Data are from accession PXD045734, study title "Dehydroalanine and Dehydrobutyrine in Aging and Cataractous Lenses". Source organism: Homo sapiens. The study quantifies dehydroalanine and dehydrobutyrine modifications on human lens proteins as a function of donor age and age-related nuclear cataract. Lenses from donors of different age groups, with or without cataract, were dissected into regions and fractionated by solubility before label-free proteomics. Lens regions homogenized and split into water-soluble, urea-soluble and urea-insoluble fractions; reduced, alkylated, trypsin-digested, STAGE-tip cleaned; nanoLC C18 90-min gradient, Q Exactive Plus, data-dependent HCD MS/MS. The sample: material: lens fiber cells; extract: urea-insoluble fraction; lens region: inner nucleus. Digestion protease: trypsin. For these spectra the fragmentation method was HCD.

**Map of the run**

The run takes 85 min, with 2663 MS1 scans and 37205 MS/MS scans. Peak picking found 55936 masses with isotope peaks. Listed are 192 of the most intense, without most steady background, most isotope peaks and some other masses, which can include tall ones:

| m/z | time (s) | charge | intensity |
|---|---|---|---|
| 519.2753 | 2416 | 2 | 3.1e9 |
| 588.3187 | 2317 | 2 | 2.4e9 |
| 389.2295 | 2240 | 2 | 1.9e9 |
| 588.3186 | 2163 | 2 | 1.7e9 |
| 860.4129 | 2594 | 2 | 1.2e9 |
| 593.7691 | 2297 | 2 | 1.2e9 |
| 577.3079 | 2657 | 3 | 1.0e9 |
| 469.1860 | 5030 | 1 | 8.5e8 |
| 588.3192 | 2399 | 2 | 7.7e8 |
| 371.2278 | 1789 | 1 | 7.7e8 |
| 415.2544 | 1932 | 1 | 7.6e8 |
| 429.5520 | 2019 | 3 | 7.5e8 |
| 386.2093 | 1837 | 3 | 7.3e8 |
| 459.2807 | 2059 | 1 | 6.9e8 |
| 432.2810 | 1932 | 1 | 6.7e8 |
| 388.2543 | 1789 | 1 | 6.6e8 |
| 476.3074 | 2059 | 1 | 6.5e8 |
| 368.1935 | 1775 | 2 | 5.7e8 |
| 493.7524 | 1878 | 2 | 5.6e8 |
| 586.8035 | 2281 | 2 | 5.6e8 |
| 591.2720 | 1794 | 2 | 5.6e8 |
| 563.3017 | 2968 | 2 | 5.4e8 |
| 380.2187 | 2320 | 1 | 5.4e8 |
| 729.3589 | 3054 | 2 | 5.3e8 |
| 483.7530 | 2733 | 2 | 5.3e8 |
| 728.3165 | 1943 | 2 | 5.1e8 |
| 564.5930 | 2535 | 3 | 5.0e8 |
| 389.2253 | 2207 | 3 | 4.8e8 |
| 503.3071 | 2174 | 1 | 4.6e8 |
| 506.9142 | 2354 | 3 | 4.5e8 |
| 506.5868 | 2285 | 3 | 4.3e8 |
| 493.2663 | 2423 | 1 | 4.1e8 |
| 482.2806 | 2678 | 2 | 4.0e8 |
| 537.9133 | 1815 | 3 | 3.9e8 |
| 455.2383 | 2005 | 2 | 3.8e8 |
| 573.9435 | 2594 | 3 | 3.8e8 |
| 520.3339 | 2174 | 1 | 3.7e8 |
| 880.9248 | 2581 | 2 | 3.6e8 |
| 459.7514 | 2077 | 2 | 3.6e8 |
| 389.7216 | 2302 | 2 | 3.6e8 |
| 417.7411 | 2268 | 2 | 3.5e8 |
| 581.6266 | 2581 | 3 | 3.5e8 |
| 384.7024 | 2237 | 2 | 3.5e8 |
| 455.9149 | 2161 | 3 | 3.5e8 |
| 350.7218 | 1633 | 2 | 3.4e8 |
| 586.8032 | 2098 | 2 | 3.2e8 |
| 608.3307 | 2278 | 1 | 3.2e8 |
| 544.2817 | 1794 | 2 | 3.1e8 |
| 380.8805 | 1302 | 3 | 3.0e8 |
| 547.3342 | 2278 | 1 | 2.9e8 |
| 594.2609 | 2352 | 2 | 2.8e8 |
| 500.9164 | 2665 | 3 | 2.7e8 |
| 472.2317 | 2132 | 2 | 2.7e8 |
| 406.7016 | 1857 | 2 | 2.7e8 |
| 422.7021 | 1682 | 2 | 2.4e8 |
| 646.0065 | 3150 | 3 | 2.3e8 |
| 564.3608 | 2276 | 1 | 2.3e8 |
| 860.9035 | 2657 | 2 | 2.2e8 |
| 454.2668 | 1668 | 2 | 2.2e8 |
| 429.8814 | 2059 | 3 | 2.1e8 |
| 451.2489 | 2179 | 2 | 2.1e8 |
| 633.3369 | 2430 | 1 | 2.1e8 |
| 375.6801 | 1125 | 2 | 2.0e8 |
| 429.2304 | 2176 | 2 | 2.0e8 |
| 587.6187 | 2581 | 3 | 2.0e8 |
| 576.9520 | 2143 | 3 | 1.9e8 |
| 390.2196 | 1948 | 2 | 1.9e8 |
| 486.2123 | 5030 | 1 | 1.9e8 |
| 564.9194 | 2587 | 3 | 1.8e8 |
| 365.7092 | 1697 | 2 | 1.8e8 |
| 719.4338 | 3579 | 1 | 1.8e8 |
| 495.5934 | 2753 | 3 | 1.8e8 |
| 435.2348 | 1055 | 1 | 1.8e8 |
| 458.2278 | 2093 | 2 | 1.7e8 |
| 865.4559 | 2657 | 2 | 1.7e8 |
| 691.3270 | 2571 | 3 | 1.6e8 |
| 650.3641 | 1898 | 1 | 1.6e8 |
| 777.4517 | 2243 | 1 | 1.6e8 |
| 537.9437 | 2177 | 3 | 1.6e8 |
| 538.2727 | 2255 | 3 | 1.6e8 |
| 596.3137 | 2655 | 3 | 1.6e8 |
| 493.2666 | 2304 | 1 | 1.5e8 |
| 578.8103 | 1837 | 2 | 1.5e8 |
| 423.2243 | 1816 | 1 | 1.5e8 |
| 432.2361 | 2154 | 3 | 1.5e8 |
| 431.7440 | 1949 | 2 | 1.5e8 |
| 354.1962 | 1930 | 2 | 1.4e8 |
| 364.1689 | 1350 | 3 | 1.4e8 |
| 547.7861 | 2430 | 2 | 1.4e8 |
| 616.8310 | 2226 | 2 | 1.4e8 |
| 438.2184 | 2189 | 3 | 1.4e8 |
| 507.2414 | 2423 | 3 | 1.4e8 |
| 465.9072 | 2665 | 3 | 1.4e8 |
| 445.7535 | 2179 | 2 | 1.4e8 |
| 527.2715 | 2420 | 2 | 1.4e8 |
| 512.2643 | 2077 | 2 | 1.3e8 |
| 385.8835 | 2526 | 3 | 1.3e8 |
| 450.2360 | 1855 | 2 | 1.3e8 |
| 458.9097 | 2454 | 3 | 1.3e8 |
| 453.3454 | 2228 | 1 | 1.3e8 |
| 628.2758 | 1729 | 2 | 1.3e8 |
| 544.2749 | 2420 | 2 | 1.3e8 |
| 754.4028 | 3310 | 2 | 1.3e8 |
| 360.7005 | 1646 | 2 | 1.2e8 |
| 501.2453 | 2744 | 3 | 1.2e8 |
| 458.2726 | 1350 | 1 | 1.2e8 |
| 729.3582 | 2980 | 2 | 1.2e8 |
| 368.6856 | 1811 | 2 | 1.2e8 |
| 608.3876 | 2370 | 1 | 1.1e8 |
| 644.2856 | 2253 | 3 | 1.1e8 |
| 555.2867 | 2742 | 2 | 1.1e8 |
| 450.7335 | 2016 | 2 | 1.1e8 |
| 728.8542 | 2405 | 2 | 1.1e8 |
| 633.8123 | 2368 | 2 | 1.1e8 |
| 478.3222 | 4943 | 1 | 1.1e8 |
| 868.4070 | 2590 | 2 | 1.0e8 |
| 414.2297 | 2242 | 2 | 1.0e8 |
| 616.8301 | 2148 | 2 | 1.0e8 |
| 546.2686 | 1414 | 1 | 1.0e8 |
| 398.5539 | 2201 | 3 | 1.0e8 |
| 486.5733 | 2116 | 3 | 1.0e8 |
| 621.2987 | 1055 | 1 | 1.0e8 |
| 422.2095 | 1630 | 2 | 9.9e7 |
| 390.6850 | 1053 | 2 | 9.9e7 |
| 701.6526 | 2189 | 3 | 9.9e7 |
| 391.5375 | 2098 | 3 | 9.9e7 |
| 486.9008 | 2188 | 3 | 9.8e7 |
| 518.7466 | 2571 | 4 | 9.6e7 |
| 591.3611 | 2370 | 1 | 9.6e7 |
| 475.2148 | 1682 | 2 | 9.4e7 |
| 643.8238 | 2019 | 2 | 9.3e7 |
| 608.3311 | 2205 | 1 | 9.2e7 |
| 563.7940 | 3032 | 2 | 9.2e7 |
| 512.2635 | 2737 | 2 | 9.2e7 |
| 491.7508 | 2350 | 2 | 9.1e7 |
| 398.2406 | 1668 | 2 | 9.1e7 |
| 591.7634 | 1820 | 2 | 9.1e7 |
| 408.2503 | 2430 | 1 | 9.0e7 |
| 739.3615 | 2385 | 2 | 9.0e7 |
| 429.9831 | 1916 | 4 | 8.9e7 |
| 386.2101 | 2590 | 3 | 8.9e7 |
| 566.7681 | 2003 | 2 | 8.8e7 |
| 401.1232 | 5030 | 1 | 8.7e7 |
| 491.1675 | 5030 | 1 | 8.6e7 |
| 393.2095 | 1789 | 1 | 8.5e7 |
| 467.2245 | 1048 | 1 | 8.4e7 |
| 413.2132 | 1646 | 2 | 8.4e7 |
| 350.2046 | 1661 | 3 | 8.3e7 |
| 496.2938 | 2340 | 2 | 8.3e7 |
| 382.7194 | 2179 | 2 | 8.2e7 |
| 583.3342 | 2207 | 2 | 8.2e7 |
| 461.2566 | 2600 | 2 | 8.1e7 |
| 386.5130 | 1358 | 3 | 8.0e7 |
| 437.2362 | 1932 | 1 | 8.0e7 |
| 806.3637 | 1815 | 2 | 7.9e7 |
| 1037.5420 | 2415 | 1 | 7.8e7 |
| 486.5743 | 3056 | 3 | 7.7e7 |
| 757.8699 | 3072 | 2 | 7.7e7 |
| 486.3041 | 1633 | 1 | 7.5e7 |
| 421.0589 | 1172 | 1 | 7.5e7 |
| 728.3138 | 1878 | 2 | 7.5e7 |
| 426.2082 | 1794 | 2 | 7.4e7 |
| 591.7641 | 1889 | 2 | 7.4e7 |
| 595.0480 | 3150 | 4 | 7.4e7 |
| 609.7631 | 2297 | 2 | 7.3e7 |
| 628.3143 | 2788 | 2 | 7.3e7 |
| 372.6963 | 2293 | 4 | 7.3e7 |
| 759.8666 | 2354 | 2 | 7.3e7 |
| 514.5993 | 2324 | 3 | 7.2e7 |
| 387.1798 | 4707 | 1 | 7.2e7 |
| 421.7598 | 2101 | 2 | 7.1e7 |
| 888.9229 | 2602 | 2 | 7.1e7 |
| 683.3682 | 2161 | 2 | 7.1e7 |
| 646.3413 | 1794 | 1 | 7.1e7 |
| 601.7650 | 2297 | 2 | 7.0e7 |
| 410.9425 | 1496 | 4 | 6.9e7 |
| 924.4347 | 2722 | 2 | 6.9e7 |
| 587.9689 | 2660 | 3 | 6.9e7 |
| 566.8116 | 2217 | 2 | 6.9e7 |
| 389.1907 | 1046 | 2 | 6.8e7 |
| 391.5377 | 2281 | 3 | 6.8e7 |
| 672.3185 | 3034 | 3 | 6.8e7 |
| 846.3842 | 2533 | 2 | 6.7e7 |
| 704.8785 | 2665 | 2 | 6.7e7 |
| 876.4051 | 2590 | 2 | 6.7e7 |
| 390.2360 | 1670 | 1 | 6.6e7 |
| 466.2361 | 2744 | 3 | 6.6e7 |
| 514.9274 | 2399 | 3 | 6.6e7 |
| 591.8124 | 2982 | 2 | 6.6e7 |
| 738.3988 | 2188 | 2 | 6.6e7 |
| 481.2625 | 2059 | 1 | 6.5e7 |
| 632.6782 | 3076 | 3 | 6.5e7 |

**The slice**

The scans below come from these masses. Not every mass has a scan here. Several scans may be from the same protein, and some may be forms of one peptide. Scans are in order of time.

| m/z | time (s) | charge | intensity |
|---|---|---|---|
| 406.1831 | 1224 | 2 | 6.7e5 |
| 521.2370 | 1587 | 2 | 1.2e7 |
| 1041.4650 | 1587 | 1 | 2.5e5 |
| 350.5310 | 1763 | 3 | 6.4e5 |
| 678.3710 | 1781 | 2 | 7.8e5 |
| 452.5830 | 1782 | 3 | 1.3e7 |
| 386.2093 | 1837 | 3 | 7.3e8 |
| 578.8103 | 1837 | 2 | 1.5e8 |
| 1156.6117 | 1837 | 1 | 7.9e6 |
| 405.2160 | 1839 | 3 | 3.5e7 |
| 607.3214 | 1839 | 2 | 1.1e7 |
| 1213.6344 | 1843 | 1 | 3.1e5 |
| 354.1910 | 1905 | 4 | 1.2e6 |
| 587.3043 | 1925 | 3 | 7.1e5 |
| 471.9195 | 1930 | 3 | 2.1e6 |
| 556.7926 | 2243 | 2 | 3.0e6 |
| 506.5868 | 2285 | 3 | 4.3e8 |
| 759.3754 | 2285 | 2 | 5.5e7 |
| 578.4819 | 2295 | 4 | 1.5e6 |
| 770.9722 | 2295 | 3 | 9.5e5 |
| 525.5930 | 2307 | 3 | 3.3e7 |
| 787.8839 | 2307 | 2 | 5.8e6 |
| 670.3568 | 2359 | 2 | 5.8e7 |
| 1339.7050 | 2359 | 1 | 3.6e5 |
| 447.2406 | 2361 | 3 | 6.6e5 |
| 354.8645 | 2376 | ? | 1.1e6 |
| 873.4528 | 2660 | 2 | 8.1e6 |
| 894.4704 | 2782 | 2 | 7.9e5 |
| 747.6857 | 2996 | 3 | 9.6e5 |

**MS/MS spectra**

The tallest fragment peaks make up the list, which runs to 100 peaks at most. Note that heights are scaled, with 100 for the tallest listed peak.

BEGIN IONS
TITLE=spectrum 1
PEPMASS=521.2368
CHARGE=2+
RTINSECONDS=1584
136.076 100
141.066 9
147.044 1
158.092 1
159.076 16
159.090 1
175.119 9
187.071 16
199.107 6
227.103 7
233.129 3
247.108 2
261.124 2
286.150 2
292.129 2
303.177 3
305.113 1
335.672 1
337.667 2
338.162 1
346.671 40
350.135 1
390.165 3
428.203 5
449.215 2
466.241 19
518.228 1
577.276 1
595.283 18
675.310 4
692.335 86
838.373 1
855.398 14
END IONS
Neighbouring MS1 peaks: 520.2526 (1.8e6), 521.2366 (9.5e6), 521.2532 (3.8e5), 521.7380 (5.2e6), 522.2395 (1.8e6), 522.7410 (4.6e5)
Ranking:
- GEYPEYQR (prob. 99%)
Protein: Gamma-crystallin S (CRYGS, P22914)
Fragment annotation:
ion	m/z
imm(Y)	136.08
y(5)	692.34
y(5)++	346.67
y(3)	466.24
y(4)	595.28
a(2)	159.08
b(2)	187.07
y(6)	855.40
y(1)	175.12
int. PE	227.10
int. PE-CO	199.11
y(6)++	428.20
y(5)-NH3	675.31
y(2)	303.18
int. YP-CO	233.13
int. EYP	390.17
y(3)-NH3	449.22
y(2)-NH3	286.15
int. YQ	292.13
int. YP	261.12
y(5)-H2O++	337.67
b(3)	350.14
y(5)-NH3++	338.16
y(4)-H2O	577.28
y(6)-NH3	838.37
y(1)-NH3	158.09

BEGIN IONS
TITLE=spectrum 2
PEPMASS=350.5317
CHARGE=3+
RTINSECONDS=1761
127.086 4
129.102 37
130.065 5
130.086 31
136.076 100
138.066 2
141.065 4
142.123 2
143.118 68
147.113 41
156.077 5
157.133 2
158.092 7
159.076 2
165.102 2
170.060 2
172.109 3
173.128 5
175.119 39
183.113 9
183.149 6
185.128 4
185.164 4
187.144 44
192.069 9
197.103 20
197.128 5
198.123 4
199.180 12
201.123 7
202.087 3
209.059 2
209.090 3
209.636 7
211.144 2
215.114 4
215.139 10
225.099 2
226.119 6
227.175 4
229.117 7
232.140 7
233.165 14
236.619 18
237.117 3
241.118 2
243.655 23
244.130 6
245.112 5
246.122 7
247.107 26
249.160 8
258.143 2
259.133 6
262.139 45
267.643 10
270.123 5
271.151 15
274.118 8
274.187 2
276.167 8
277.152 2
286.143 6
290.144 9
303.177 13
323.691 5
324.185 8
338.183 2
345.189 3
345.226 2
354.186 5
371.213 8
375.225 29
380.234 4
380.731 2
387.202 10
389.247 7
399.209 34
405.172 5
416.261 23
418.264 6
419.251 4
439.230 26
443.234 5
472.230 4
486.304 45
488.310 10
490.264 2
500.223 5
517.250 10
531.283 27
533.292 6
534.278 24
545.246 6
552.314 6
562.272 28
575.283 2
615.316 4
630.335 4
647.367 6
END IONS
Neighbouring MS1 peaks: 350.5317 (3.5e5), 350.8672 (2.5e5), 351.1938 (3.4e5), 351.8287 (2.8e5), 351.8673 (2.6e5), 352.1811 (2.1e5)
Ranking:
- [Carbamidomethyl]-GRQYLLDK (prob. 45%)
- other (prob. 55%)
Protein: Gamma-crystallin S (CRYGS, P22914), if the peptide is right
Fragment annotation:
ion	m/z
imm(Y)	136.08
y(2)	262.14
y(1)	147.11
y(1)-H2O	129.10
b(3)	399.21
y(1)-NH3	130.09
y(3)	375.23
b(4)	562.27
a(4)	534.28
b(2)	271.15
y(4)	488.31
a(3)	371.21
y(2)-H2O	244.13
b(4)-NH3	545.25
b(7)-H2O++	443.23
y(2)-NH3	245.11
b(5)++	338.18

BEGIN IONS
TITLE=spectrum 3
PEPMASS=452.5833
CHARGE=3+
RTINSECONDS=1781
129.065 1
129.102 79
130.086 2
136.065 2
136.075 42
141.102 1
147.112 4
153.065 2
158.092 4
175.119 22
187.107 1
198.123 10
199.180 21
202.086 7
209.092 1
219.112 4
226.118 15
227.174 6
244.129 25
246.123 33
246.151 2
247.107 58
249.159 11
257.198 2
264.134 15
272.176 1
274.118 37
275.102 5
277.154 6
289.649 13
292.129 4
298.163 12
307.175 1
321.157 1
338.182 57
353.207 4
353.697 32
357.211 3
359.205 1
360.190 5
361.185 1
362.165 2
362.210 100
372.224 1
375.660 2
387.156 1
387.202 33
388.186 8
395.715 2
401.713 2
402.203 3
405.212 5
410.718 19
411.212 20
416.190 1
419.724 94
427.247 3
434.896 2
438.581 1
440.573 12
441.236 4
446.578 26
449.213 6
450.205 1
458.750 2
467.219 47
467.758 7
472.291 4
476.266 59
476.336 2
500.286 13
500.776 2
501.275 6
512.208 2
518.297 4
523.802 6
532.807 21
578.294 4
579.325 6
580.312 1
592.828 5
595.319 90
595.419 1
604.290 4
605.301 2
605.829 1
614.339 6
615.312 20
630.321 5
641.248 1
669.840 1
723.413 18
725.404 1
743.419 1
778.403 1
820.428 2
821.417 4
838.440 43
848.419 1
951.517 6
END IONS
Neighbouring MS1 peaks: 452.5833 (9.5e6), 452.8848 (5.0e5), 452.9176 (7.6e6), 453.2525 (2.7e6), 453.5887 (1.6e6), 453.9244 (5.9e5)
Ranking:
- QYLLDKKEYR (prob. 99%)
Protein: Gamma-crystallin S (CRYGS, P22914)
Fragment annotation:
ion	m/z
y(5)++	362.21
y(6)++	419.72
y(4)	595.32
y(7)++	476.27
y(2)	338.18
y(6)	838.44
imm(Y)	136.08
b(2)-H2O	274.12
b(3)-H2O	387.20
y(5)-NH3++	353.70
prec-H2O+++	446.58
int. DK	244.13
y(1)	175.12
y(8)++	532.81
int. LL-CO	199.18
y(6)-NH3++	411.21
b(5)-H2O	615.31
y(6)-H2O++	410.72
y(5)	723.41
a(2)	264.13
y(4)-NH3++	289.65
b(4)-H2O	500.29
y(4)++	298.16
int. YL-CO	249.16
b(3)-NH3	388.19
int. LL	227.17
int. YL	277.15
y(7)	951.52
y(3)-H2O	449.21
y(8)-H2O++	523.80
y(9)++	614.34
b(2)-NH3	275.10
b(3)	405.21
b(4)	518.30
y(6)-NH3	821.42
y(4)-NH3	578.29
b(2)	292.13
y(1)-NH3	158.09
y(5)-H2O++	353.21
int. LDK	357.21
int. KK	257.20
y(6)-H2O	820.43
b(8)-H2O++	500.78
y(2)-NH3	321.16
int. DKK	372.22
y(9)-NH3++	605.83

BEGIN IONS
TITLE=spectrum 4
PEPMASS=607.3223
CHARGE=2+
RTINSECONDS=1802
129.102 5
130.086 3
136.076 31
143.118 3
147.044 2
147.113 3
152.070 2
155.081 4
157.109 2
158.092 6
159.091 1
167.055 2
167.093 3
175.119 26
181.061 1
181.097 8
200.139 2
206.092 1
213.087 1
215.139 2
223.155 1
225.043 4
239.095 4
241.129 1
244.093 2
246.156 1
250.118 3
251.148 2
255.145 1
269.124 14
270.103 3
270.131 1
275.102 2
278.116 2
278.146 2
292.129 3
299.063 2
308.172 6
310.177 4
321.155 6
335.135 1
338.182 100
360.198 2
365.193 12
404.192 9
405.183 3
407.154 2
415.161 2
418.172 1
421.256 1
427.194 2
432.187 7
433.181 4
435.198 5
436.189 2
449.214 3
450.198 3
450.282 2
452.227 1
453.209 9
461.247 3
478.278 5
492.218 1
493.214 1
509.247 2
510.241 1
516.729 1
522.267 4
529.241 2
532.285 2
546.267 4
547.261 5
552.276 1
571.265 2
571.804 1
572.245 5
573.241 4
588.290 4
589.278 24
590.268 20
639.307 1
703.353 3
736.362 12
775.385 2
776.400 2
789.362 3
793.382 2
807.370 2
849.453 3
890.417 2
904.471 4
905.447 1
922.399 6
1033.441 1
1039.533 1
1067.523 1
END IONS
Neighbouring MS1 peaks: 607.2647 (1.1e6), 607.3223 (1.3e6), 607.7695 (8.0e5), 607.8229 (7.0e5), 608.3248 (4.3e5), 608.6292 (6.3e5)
Ranking:
- AVH[Carbamidomethyl]LPSGGQYK (prob. 90%)
Protein: Gamma-crystallin S (CRYGS, P22914)
Fragment annotation:
ion	m/z
imm(Y)	136.08
b(3)	365.19
y(7)	736.36
y(1)-H2O	129.10
b(4)	478.28
y(2)	310.18
y(9)++	522.27
b(9)	904.47
y(1)	147.11
y(1)-NH3	130.09
a(2)	143.12
y(8)	849.45
b(8)	776.40
a(4)	450.28
b(7)++	360.20
y(6)	639.31
y(5)	552.28
y(10)++	571.80
b(10)	1067.52
a(10)	1039.53

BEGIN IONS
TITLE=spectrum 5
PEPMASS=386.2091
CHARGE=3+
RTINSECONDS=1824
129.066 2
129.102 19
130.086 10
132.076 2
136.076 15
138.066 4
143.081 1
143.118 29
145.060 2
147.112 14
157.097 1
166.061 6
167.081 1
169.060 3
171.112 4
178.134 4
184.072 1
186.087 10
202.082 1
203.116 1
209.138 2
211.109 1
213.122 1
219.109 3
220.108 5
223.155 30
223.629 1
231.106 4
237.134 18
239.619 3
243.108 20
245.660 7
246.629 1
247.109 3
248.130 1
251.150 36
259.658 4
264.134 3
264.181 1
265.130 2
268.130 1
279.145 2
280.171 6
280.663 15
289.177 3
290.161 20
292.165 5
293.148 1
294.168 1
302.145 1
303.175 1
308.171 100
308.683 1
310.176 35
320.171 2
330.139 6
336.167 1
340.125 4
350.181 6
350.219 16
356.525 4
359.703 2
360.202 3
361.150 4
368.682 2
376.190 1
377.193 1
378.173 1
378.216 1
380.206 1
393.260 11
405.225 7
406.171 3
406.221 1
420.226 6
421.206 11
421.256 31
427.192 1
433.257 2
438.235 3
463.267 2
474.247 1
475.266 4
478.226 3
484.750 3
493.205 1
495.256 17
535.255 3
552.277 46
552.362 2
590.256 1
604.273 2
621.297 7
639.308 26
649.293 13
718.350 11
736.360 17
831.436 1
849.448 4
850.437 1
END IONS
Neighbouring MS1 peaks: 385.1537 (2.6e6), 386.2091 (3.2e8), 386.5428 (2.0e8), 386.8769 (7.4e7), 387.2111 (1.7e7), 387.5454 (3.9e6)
Relative to scan 4, this peptide measures about 57.02 Da lighter. The peaks in common include that scan's y(1), y(2), y(5), y(6), y(7) and y(8). Shifted by that mass: scan 4's b(3) to 308.17, b(4) to 421.26.
Ranking:
- AVHLPSGGQYK (prob. 99%)
Protein: Gamma-crystallin S (CRYGS, P22914)
Fragment annotation:
ion	m/z
b(3)	308.17
y(5)	552.28
int. HL	251.15
y(2)	310.18
b(4)	421.26
int. HL-CO	223.16
a(2)	143.12
y(6)	639.31
int. GGQ	243.11
b(3)-H2O	290.16
y(1)-H2O	129.10
int. VH	237.13
y(7)	736.36
y(4)	495.26
int. VHL	350.22
imm(Y)	136.08
y(1)	147.11
a(4)	393.26
y(7)-H2O	718.35
y(3)-NH3	421.21
int. GQ	186.09
y(1)-NH3	130.09
y(6)-H2O	621.30
int. SGGQ	330.14
y(3)-H2O	420.23
y(2)-H2O	292.17
b(2)	171.11
y(8)	849.45
b(5)++	259.66
y(9)-H2O++	484.75
y(5)-NH3	535.26
int. GGQY	406.17
y(3)	438.24
y(4)-NH3++	239.62
y(4)-NH3	478.23
y(7)++	368.68
int. SG	145.06
int. VH-CO	209.14
prec-H2O+++	380.21
y(4)++	248.13
int. SGG	202.08
y(8)-H2O	831.44
y(3)-NH3++	211.11
b(6)-H2O++	294.17
int. PSGGQ	427.19
y(5)-NH3++	268.13
b(6)++	303.18
int. PSGGQY	590.26
int. SGG-H2O	184.07
y(2)-NH3	293.15

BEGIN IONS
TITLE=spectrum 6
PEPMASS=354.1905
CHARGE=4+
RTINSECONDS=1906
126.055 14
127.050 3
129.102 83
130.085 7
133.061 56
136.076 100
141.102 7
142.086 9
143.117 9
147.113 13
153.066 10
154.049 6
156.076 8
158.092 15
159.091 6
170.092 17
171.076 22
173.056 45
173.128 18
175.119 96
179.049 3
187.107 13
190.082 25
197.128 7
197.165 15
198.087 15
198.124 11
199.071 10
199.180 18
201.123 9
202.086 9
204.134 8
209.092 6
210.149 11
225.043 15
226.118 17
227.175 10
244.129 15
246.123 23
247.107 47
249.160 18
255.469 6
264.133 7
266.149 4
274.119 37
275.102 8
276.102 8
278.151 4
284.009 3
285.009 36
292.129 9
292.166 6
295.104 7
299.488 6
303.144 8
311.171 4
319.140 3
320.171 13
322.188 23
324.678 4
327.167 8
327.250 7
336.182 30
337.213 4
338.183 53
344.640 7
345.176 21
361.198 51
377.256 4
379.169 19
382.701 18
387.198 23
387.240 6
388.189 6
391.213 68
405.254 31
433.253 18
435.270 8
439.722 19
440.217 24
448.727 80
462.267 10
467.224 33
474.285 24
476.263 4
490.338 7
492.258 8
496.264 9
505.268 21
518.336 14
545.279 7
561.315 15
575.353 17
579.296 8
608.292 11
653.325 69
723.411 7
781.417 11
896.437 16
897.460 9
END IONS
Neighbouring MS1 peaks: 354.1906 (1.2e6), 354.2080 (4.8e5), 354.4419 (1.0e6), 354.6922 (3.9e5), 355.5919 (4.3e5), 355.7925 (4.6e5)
Relative to scan 3, the neutral mass is about 58.00 Da heavier. Recurring here: that scan's b(2), y(1) and y(2). Shifted by that mass, divided by the ion's charge: scan 3's y(4) to 653.33, y(4)++ to 327.17, y(5) to 781.42, y(5)++ to 391.21, y(6)++ to 448.73.
Ranking:
- QYLLDKK[Carboxymethyl]EYR (prob. 75%)
- other (prob. 25%)
Protein: Gamma-crystallin S (CRYGS, P22914), if the peptide is right
Fragment annotation:
ion	m/z
imm(Y)	136.08
y(1)	175.12
y(6)++	448.73
y(4)	653.33
y(5)++	391.21
y(2)	338.18
b(2)-H2O	274.12
y(3)	467.22
y(6)-NH3++	440.22
b(3)-H2O	387.20
y(7)++	505.27
y(6)-H2O++	439.72
y(5)-NH3++	382.70
y(1)-NH3	158.09
y(2)-H2O	320.17
y(5)	781.42
b(2)	292.13
y(7)-H2O++	496.26
b(2)-NH3	275.10
y(4)++	327.17
a(2)	264.13
y(6)+++	299.49
b(3)-NH3	388.19

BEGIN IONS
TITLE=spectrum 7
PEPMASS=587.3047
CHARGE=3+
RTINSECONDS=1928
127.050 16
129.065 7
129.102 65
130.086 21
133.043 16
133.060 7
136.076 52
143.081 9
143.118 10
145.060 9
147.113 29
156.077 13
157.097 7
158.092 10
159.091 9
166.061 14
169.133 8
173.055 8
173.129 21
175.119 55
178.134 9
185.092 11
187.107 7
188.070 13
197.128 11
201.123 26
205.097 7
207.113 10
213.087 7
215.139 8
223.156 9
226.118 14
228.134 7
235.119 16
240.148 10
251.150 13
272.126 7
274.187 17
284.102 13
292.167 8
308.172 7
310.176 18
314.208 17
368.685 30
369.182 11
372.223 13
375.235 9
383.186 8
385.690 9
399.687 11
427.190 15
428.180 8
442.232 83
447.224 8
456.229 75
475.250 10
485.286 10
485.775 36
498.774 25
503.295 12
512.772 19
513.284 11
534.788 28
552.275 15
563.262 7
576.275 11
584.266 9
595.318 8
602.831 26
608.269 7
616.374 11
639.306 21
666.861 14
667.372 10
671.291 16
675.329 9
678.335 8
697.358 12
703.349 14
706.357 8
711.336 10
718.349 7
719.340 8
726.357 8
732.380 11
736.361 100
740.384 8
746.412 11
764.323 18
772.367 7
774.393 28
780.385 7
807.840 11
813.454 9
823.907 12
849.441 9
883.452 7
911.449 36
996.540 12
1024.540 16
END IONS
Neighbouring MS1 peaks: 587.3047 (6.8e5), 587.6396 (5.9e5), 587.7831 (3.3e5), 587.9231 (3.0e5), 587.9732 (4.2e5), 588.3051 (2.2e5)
Relative to scan 4, this peptide measures about 546.26 Da heavier. Shared peaks include scan 4's y(1), y(2), y(5), y(6), y(7) and y(8). Shifted by that mass: that scan's b(3) to 911.45 (b(8) here), b(4) to 1024.54 (b(9) here).
Ranking:
- LSSC[Carbamidomethyl]RAVHLPSGGQYK (prob. 99%)
Protein: Gamma-crystallin S (CRYGS, P22914)
Fragment annotation:
ion	m/z
y(7)	736.36
b(8)++	456.23
y(1)-H2O	129.10
imm(Y)	136.08
b(8)	911.45
y(7)++	368.69
y(1)	147.11
b(7)	774.39
b(2)	201.12
y(6)	639.31
a(2)	173.13
y(1)-NH3	130.09
b(9)++	512.77
y(2)	310.18
b(9)	1024.54
imm(C(cam))	133.04
int. PSGGQ	427.19
y(5)	552.28
y(15)++	823.91
a(9)	996.54
y(8)	849.44
b(6)	675.33
y(7)-NH3	719.34
b(8)-H2O++	447.22
y(2)-H2O	292.17
y(7)-H2O	718.35
a(8)	883.45
y(14)++	780.39
int. AVH	308.17

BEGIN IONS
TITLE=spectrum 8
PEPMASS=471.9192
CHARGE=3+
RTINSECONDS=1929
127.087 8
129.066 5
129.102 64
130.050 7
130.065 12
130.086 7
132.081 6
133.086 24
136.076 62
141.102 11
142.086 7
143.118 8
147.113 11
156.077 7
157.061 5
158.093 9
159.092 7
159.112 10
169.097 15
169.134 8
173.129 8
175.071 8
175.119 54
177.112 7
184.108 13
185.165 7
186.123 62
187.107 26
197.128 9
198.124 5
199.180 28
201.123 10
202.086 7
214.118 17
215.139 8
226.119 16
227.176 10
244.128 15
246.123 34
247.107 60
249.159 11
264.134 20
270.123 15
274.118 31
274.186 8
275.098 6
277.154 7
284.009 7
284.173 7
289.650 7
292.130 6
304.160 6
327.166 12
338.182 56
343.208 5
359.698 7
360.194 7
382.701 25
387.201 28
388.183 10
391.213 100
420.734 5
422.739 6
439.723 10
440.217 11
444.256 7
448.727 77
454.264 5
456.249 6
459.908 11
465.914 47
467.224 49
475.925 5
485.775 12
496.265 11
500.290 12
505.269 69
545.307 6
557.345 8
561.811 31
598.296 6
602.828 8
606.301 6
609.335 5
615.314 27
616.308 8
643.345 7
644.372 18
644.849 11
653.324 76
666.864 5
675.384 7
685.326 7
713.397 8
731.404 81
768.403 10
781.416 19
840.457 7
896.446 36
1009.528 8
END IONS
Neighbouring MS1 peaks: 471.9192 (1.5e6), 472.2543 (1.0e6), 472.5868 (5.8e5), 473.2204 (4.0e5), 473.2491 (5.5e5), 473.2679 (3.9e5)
Compared with scan 3, this peptide measures about 58.01 Da heavier. The peaks in common include scan 3's b(2), y(1) and y(2). Shifted by that mass, divided by the ion's charge: that scan's y(4) to 653.32, y(4)++ to 327.17, y(5) to 781.42, y(5)++ to 391.21, y(6) to 896.45.
Ranking:
- QYLLDKK[Carboxymethyl]EYR (prob. 75%)
- other (prob. 25%)
Protein: Gamma-crystallin S (CRYGS, P22914), if the peptide is right
Fragment annotation:
ion	m/z
y(5)++	391.21
y(6)++	448.73
y(4)	653.32
y(7)++	505.27
imm(Y)	136.08
y(2)	338.18
y(1)	175.12
y(3)	467.22
prec-H2O+++	465.91
y(6)	896.45
b(2)-H2O	274.12
y(8)++	561.81
b(3)-H2O	387.20
int. LL-CO	199.18
b(5)-H2O	615.31
y(5)-NH3++	382.70
a(2)	264.13
y(5)	781.42
int. DK	244.13
y(4)++	327.17
b(4)-H2O	500.29
y(6)-NH3++	440.22
y(7)-H2O++	496.27
int. YL-CO	249.16
int. LL	227.18
b(3)-NH3	388.18
y(6)-H2O++	439.72
y(1)-NH3	158.09
y(7)	1009.53
y(9)++	643.35
int. YL	277.15
b(2)	292.13

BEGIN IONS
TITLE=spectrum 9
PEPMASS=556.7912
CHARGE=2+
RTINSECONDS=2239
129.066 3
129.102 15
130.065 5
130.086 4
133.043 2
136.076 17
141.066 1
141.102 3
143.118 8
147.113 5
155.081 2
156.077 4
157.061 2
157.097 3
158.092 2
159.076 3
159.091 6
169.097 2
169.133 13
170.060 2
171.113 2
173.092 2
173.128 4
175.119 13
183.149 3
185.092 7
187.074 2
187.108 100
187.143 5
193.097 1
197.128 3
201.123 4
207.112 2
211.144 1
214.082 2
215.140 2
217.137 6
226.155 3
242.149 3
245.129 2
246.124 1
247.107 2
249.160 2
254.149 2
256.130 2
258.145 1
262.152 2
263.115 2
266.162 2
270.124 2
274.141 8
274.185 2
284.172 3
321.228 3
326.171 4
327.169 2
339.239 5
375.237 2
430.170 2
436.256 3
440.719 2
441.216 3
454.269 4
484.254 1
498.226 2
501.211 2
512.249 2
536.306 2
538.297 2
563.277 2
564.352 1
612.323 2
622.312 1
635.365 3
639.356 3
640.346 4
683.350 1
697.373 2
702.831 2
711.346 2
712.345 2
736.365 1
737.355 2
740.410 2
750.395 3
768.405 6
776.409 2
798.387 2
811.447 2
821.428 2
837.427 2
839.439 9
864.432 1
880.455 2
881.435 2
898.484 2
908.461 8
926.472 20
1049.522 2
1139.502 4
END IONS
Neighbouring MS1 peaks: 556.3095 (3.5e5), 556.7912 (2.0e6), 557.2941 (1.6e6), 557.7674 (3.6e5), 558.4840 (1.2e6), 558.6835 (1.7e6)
Ranking:
- KPIDWGAASPA (prob. 99%)
Protein: Gamma-crystallin S (CRYGS, P22914)
Fragment annotation:
ion	m/z
y(2)	187.11
b(9)	926.47
b(8)	839.44
b(9)-H2O	908.46
y(3)	274.14
int. SP	185.09
b(7)	768.41
imm(W)	159.09
b(3)	339.24
int. PID	326.17
b(5)	640.35
b(4)	454.27
int. SP-CO	157.10
int. GA	129.07
int. AS	159.08
b(3)-H2O	321.23
b(2)	226.16
int. PI-CO	183.15
b(7)-H2O	750.40
b(4)-H2O	436.26
int. PIDW	512.25
a(9)	898.48
b(8)-H2O	821.43
y(2)-H2O	169.10
b(6)	697.37
a(8)	811.45
int. DWGA	430.17
a(7)	740.41
y(4)-H2O	327.17
y(3)-H2O	256.13
int. AS-H2O	141.07
int. PI	211.14

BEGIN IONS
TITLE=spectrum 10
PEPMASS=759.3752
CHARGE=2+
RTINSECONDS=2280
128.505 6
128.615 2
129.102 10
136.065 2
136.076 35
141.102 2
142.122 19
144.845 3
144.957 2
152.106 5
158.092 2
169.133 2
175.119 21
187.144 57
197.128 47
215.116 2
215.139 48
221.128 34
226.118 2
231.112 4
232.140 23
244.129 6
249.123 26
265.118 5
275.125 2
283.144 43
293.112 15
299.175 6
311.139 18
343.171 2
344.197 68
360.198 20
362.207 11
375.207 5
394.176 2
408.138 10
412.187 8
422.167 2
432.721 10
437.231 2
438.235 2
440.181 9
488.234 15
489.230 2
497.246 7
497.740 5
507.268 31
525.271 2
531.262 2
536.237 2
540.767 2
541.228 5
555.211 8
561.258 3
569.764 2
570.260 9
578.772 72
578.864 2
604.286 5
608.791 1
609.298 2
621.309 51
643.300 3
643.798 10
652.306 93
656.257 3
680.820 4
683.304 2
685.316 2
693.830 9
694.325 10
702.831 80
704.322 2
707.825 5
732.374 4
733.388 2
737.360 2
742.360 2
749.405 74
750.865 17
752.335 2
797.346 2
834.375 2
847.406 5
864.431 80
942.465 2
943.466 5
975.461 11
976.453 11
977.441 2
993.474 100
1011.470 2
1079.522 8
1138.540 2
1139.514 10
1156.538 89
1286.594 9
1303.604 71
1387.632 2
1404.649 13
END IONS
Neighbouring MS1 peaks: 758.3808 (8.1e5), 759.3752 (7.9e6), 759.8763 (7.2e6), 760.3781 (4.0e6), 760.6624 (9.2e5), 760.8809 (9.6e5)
Ranking:
- ITFYEDKNFQGR (prob. 99%)
Protein: Gamma-crystallin S (CRYGS, P22914)
Fragment annotation:
ion	m/z
y(8)	993.47
y(10)++	652.31
y(9)	1156.54
y(11)++	702.83
y(7)	864.43
y(6)	749.41
y(9)++	578.77
y(10)	1303.60
b(3)-H2O	344.20
a(2)	187.14
y(5)	621.31
b(2)	215.14
b(2)-H2O	197.13
int. FY-CO	283.14
imm(Y)	136.08
int. TF-CO	221.13
y(4)	507.27
int. TF	249.12
y(2)	232.14
y(1)	175.12
y(3)	360.20
int. FY	311.14
prec-NH3++	750.87
y(8)-H2O++	488.23
int. YE	293.11
y(11)	1404.65
y(8)-NH3	976.45
b(3)	362.21
y(8)-H2O	975.46
y(9)-NH3	1139.51
y(7)++	432.72
int. YED	408.14
y(11)-H2O++	693.83
y(9)-NH3++	570.26
b(10)	1286.59
int. FYE	440.18
int. TFY	412.19
int. FYED	555.21
int. DK	244.13
y(7)-NH3	847.41
y(5)-NH3	604.29
y(6)++	375.21
int. YE-CO	265.12
int. TFYE	541.23
int. TF-H2O	231.11
y(6)-NH3	732.37
y(10)-H2O++	643.30
b(4)	525.27
y(11)-NH3	1387.63
y(9)-H2O++	569.76
int. TFY-H2O	394.18
int. YEDK	536.24
b(8)	1011.47
y(3)-NH3	343.17
y(1)-NH3	158.09
y(2)-NH3	215.12

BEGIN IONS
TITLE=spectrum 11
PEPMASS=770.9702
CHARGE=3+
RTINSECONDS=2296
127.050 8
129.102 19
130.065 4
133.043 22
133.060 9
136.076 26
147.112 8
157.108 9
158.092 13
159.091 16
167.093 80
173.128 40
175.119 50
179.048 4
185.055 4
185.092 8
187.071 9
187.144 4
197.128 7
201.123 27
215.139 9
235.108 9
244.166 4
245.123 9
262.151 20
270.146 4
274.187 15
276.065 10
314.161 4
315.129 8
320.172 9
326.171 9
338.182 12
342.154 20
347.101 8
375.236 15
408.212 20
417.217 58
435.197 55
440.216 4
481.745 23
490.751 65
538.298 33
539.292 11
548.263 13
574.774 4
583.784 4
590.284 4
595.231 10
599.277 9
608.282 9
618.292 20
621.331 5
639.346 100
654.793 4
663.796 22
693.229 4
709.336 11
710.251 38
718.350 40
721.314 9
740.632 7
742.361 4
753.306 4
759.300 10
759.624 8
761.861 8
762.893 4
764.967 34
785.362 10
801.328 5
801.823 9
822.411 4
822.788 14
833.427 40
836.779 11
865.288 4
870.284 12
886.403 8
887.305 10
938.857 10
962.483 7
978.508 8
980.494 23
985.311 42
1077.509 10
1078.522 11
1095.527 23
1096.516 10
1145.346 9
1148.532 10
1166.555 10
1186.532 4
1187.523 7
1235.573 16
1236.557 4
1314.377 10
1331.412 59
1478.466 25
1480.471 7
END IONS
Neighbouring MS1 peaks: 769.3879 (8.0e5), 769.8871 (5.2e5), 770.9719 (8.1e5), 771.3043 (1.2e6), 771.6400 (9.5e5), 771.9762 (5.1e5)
Ranking:
- RYDC[Carbamidomethyl]DC[Carbamidomethyl]DC[Carbamidomethyl]ADFH[Carbamidomethyl]TYLSR (prob. 90%)
Protein: Gamma-crystallin S (CRYGS, P22914)
Fragment annotation:
ion	m/z
y(5)	639.35
y(7)++	490.75
b(10)	1331.41
y(6)++	417.22
b(3)	435.20
y(1)	175.12
b(7)	985.31
int. LS-CO	173.13
y(6)	833.43
b(5)	710.25
prec-H2O+++	764.97
y(4)	538.30
int. LS	201.12
imm(Y)	136.08
b(11)	1478.47
y(7)-H2O++	481.75
y(8)	1095.53
y(7)	980.49
imm(C(cam))	133.04
y(10)++	663.80
int. FH[Carbamidomethyl]	342.15
y(2)	262.15
y(6)-H2O++	408.21
y(3)	375.24
y(1)-NH3	158.09
y(8)++	548.26
b(6)	870.28
b(12)++	836.78
y(8)-H2O 13C	1078.52
b(10)-NH3	1314.38
y(8)-H2O	1077.51
b(4)	595.23
y(14)++	938.86
y(9)	1166.56
int. DC[Carbamidomethyl]	276.07
b(13)++	887.31
y(11)++	721.31
b(2)	320.17
int. AD	187.07
y(2)-NH3	245.12
b(8)	1145.35
y(1)-H2O	157.11
y(12)++ 13C	801.82
int. DC[Carbamidomethyl]A	347.10
y(7)-H2O	962.48
y(12)++	801.33
y(5)-H2O	621.33
y(9)-H2O++	574.77
y(9)++	583.78
y(10)-H2O++	654.79
int. FH[Carbamidomethyl]-CO	314.16
b(5)-NH3	693.23

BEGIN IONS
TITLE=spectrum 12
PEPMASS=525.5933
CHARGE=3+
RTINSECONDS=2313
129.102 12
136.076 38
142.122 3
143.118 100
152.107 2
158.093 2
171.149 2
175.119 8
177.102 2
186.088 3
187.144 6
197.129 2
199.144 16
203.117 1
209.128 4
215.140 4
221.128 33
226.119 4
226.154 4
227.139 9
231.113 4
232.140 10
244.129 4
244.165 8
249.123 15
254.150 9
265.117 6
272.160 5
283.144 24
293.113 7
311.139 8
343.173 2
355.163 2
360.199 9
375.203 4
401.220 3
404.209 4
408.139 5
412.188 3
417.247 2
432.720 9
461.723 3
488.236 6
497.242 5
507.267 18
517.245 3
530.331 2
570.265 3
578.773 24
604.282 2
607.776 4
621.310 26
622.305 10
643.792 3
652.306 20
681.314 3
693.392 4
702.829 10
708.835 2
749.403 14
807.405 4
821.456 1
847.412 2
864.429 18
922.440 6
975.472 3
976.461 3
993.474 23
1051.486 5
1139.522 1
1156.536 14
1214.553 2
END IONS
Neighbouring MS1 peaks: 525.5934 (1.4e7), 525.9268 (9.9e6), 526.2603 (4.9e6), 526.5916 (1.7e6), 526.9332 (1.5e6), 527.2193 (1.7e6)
Against scan 10, the neutral mass is about 57.02 Da heavier. Shared peaks include that scan's y(6)++, y(7), y(7)++, y(8), y(9), y(9)++, y(10)++ and y(11)++. Moved by the same mass: scan 10's b(2) to 272.16.
Ranking:
- [Carbamidomethyl]-ITFYEDKNFQGR (prob. 85%)
- other (prob. 15%)
Protein: Gamma-crystallin S (CRYGS, P22914)
Fragment annotation:
ion	m/z
a(1)	143.12
imm(Y)	136.08
int. TF-CO	221.13
y(5)	621.31
int. FY-CO	283.14
y(9)++	578.77
y(8)	993.47
y(10)++	652.31
y(4)	507.27
y(7)	864.43
int. TF	249.12
y(9)	1156.54
y(6)	749.40
y(11)++	702.83
y(2)	232.14
b(2)-H2O	254.15
y(3)	360.20
y(7)++	432.72
a(2)	244.17
int. FY	311.14
y(1)	175.12
int. YE	293.11
y(8)-H2O++	488.24
int. YE-CO	265.12
y(8)++	497.24
b(2)	272.16
int. YED	408.14
int. DK	244.13
y(6)++	375.20
int. TF-H2O	231.11
y(10)-NH3++	643.79
y(8)-H2O	975.47
y(9)-NH3++	570.27
int. TFY	412.19
b(3)-H2O	401.22
int. QG	186.09
y(3)-NH3	343.17
y(1)-NH3	158.09
y(7)-NH3	847.41
y(5)-NH3	604.28

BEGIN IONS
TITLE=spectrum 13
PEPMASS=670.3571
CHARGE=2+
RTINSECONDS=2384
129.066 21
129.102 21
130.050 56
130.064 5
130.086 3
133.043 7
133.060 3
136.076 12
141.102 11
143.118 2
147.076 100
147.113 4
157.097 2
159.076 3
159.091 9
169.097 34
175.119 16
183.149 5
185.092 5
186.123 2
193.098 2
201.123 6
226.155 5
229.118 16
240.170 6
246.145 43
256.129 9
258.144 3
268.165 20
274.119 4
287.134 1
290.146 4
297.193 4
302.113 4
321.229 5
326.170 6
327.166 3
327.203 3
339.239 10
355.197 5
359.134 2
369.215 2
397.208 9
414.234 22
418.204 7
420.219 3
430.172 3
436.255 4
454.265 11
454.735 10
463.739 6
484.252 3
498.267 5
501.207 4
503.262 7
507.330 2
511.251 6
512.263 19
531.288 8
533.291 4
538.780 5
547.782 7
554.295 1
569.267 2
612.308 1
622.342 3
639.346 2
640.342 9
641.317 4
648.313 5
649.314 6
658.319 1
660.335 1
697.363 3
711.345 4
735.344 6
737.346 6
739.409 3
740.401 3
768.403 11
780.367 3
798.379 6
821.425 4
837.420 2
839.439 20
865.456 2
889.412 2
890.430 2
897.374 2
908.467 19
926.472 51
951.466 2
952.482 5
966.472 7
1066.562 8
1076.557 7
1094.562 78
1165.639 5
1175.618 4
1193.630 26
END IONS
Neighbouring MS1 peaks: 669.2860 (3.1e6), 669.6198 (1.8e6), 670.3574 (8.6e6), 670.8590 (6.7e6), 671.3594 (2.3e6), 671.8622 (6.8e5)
Compared with scan 9, this peptide measures about 227.13 Da heavier. Shared peaks include scan 9's b(2), b(3), b(4), b(5), b(6), b(7), b(8) and b(9). Shifted by that mass: scan 9's y(2) to 414.23 (y(4) here).
Ranking:
- KPIDWGAASPAVQ (prob. 99%)
Protein: Gamma-crystallin S (CRYGS, P22914)
Fragment annotation:
ion	m/z
y(1)	147.08
b(11)	1094.56
y(1)-NH3	130.05
b(9)	926.47
y(2)	246.15
int. PA	169.10
b(12)	1193.63
y(4)	414.23
y(1)-H2O	129.07
int. PAV	268.17
b(8)	839.44
b(10)++	512.26
b(9)-H2O	908.47
y(2)-NH3	229.12
int. PA-CO	141.10
b(7)	768.40
b(4)	454.27
b(3)	339.24
b(9)-H2O++	454.74
imm(W)	159.09
b(5)	640.34
int. ASP	256.13
y(4)-NH3	397.21
a(11)	1066.56
b(11)-H2O	1076.56
b(11)++	547.78
b(10)-H2O++	503.26
b(9)++	463.74
int. PID	326.17
b(11)-H2O++	538.78
int. SP	185.09
b(3)-H2O	321.23
b(2)	226.16
int. SPAV	355.20
a(12)	1165.64
b(12)-H2O	1175.62
b(8)-H2O	821.43
int. DW	302.11
int. DW-CO	274.12
b(4)-H2O	436.26
b(6)	697.36
int. AS	159.08
int. DWGA	430.17
int. AASP	327.17
int. PIDWG	569.27
int. DWG	359.13
int. SP-CO	157.10
int. GAAS	287.13
y(6)-H2O	554.30

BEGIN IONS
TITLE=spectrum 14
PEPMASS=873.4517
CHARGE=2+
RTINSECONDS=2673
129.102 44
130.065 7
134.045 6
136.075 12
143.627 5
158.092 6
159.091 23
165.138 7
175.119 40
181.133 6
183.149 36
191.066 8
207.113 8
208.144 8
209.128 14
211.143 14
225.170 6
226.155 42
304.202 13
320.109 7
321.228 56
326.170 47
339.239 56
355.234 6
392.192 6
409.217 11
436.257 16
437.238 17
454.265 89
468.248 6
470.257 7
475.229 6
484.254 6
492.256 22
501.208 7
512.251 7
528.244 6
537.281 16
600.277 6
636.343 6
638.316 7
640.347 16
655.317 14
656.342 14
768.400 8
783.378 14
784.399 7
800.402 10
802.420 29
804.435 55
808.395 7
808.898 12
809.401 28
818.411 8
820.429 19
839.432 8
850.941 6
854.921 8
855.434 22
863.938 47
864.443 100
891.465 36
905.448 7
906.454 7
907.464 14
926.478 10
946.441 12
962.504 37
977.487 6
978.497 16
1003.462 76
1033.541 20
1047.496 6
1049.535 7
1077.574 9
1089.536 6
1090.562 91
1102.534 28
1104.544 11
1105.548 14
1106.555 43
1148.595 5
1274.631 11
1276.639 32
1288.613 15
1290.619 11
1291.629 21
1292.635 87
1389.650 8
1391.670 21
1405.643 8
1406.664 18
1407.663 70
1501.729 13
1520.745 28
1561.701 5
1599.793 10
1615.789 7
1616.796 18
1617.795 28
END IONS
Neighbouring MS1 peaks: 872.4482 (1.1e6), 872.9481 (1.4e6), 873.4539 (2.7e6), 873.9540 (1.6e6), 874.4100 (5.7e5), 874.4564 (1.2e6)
Against scan 13, the neutral mass is about 406.19 Da heavier. Shared peaks include that scan's b(2), b(3) and b(4).
Ranking:
- KPIDW[Oxidation]GAASPAVQSFR (prob. 60%)
- KPIDWGAASP[Oxidation]AVQSFR (prob. 10%)
- other (prob. 30%)
The site of the modification is ambiguous.
Protein: Gamma-crystallin S (CRYGS, P22914), if the peptide is right
Fragment annotation, taking the likeliest candidate:
ion	m/z
prec-H2O++	864.44
y(11)	1090.56
b(4)	454.27
y(12)	1292.64
y(13)	1407.66
b(3)	339.24
b(3)-H2O	321.23
y(7)	804.44
int. PID	326.17
b(2)	226.16
y(1)	175.12
y(9)	962.50
y(8)	891.47
int. PI-CO	183.15
y(15)++	809.40
y(14)	1520.75
y(15)	1617.80
imm(W)	159.09
b(8)	855.43
y(10)	1033.54
b(4)-NH3	437.24
y(4)	537.28
b(4)-H2O	436.26
b(5)	656.34
int. PI	211.14
b(2)-NH3	209.13
y(3)	409.22
y(12)-H2O	1274.63
y(15)-H2O++	800.40
y(15)-H2O	1599.79
y(13)-H2O	1389.65
b(2)-H2O	208.14
b(7)	784.40
int. PIDW[Oxidation]	528.24
y(5)	636.34
y(3)-NH3	392.19
y(1)-NH3	158.09

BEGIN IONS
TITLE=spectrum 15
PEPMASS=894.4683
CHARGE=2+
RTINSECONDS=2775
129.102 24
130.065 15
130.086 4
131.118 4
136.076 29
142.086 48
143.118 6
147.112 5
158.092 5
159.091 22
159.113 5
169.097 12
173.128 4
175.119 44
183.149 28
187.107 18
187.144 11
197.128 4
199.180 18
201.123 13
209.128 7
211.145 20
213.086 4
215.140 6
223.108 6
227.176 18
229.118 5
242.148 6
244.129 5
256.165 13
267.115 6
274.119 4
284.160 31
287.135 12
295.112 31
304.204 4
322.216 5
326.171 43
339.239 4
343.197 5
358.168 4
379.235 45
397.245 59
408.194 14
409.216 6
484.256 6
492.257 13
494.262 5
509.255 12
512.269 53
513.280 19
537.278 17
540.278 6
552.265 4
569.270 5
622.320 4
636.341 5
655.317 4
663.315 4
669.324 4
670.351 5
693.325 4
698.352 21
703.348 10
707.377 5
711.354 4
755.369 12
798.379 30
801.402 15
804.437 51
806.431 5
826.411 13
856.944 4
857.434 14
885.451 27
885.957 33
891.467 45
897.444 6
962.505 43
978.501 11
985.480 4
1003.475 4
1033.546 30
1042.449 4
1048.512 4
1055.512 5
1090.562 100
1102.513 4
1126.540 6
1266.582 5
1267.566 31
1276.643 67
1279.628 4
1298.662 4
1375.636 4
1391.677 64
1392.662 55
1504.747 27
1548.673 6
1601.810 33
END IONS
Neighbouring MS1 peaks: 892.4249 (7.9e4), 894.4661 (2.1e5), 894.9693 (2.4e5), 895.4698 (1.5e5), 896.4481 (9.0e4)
Ranking:
- K[Carboxymethyl]PIDWGAASPAVQSFR (prob. 70%)
- other (prob. 30%)
Protein: Gamma-crystallin S (CRYGS, P22914), if the peptide is right
Fragment annotation:
ion	m/z
y(11)	1090.56
y(12)	1276.64
y(13)	1391.68
b(3)	397.25
b(4)	512.27
y(7)	804.44
y(8)	891.47
b(3)-H2O	379.24
y(1)	175.12
int. PID	326.17
y(9)	962.51
y(15)	1601.81
prec-NH3++	885.96
b(2)	284.16
y(10)	1033.55
int. PI-CO	183.15
prec-H2O++	885.45
y(14)	1504.75
imm(W)	159.09
b(5)	698.35
int. PI	211.15
y(4)	537.28
y(15)++	801.40
int. ID-CO	201.12
b(7)	826.41
a(2)	256.17
int. GAAS	287.14
int. PA	169.10
b(6)	755.37
y(3)	409.22
b(8)	897.44
b(4)-H2O	494.26
y(5)	636.34
a(5)	670.35
int. ID	229.12
y(6)	707.38
a(1)	159.11
int. PIDWG	569.27
y(1)-NH3	158.09

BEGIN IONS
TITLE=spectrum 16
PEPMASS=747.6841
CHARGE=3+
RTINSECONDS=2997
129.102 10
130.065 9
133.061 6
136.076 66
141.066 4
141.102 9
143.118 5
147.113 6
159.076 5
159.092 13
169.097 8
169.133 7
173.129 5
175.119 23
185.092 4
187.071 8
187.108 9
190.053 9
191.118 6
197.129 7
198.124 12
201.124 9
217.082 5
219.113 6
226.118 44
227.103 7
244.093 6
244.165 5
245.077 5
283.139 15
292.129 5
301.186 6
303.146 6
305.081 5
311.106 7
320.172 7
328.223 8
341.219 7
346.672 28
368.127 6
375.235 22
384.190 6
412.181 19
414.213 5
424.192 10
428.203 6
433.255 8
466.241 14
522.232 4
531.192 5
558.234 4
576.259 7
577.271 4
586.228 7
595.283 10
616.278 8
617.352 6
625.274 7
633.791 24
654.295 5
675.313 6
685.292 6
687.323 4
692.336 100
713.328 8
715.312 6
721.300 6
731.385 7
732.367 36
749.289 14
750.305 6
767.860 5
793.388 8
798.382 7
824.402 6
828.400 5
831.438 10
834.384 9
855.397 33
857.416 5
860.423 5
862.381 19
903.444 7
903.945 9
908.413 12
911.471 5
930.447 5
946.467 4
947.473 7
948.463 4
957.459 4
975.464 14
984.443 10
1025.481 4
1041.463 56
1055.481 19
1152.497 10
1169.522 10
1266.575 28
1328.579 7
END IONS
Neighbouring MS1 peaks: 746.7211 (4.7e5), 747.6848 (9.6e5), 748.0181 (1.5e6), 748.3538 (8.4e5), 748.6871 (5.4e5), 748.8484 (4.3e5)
Relative to scan 1, this peptide measures about 1199.57 Da heavier. The peaks in common include scan 1's y(1), y(3), y(4), y(5), y(5)++, y(6) and y(6)++.
Ranking:
- FAGYM[Oxidation]YILPQGEYPEYQR (prob. 99%)
Protein: Gamma-crystallin S (CRYGS, P22914)
Fragment annotation:
ion	m/z
y(5)	692.34
imm(Y)	136.08
y(8)	1041.46
int. PQ	226.12
y(6)	855.40
y(5)++	346.67
y(10)	1266.58
y(10)++	633.79
y(1)	175.12
int. PQGE	412.18
b(7)	862.38
int. PQG	283.14
b(6)	749.29
y(3)	466.24
b(8)	975.46
int. PQ-CO	198.12
y(7)	984.44
y(4)	595.28
y(9)	1169.52
int. M[Oxidation]YI	424.19
y(9)-NH3	1152.50
a(7)	834.38
int. GE	187.07
y(10)-NH3++	625.27
int. YM[Oxidation]	311.11
b(7)-CH4SO	798.38
y(9)-H2O++	576.26
int. PE	227.10
b(5)	586.23
a(8)	947.47
a(6)	721.30
int. GYM[Oxidation]	368.13
y(5)-NH3	675.31
y(6)++	428.20
b(2)	219.11
a(2)	191.12
y(13)++	828.40
b(8)-CH4SO	911.47
int. GYM[Oxidation]Y	531.19
int. YQ	292.13
int. GE-CO	159.08
y(4)-H2O	577.27
b(5)-CH4SO	522.23
a(5)	558.23
b(8)-H2O	957.46

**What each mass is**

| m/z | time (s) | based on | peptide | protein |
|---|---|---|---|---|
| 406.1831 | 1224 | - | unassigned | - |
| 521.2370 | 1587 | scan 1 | GEYPEYQR | CRYGS |
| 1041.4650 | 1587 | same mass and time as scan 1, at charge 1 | GEYPEYQR | CRYGS |
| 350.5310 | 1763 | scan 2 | [Carbamidomethyl]-GRQYLLDK (only a guess) | CRYGS, if the peptide is right |
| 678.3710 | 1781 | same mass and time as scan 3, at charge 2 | QYLLDKKEYR | CRYGS |
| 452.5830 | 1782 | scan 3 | QYLLDKKEYR | CRYGS |
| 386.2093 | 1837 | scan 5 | AVHLPSGGQYK | CRYGS |
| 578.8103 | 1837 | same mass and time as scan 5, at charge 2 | AVHLPSGGQYK | CRYGS |
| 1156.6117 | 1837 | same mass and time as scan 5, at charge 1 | AVHLPSGGQYK | CRYGS |
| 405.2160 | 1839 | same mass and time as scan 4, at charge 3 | AVH[Carbamidomethyl]LPSGGQYK | CRYGS |
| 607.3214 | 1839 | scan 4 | AVH[Carbamidomethyl]LPSGGQYK | CRYGS |
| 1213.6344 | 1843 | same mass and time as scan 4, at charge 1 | AVH[Carbamidomethyl]LPSGGQYK | CRYGS |
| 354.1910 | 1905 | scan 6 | QYLLDKK[Carboxymethyl]EYR (uncertain) | CRYGS, if the peptide is right |
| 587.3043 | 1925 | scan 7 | LSSC[Carbamidomethyl]RAVHLPSGGQYK | CRYGS |
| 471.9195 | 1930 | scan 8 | QYLLDKK[Carboxymethyl]EYR (uncertain) | CRYGS, if the peptide is right |
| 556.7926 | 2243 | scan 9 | KPIDWGAASPA | CRYGS |
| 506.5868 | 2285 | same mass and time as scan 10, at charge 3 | ITFYEDKNFQGR | CRYGS |
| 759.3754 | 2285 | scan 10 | ITFYEDKNFQGR | CRYGS |
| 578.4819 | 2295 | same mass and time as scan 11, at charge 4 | RYDC[Carbamidomethyl]DC[Carbamidomethyl]DC[Carbamidomethyl]ADFH[Carbamidomethyl]TYLSR | CRYGS |
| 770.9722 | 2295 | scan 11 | RYDC[Carbamidomethyl]DC[Carbamidomethyl]DC[Carbamidomethyl]ADFH[Carbamidomethyl]TYLSR | CRYGS |
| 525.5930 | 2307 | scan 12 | [Carbamidomethyl]-ITFYEDKNFQGR | CRYGS |
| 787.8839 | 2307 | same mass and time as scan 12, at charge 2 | [Carbamidomethyl]-ITFYEDKNFQGR | CRYGS |
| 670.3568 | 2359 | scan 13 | KPIDWGAASPAVQ | CRYGS |
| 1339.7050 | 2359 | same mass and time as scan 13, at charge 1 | KPIDWGAASPAVQ | CRYGS |
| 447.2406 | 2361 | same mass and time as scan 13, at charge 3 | KPIDWGAASPAVQ | CRYGS |
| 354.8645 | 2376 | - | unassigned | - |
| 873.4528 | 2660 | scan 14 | KPIDW[Oxidation]GAASPAVQSFR (uncertain) | CRYGS, if the peptide is right |
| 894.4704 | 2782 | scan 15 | K[Carboxymethyl]PIDWGAASPAVQSFR (uncertain) | CRYGS, if the peptide is right |
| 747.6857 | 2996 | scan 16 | FAGYM[Oxidation]YILPQGEYPEYQR | CRYGS |

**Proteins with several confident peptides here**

- Scans 1, 3, 4, 5, 7, 9, 10, 11, 12, 13 and 16: 9 peptides of Gamma-crystallin S (CRYGS, P22914). These scans cover residues 8-36, 55-72, 80-95 and 149-171 of its 178 residues. Scans 2, 6, 8, 14 and 15 may belong here too.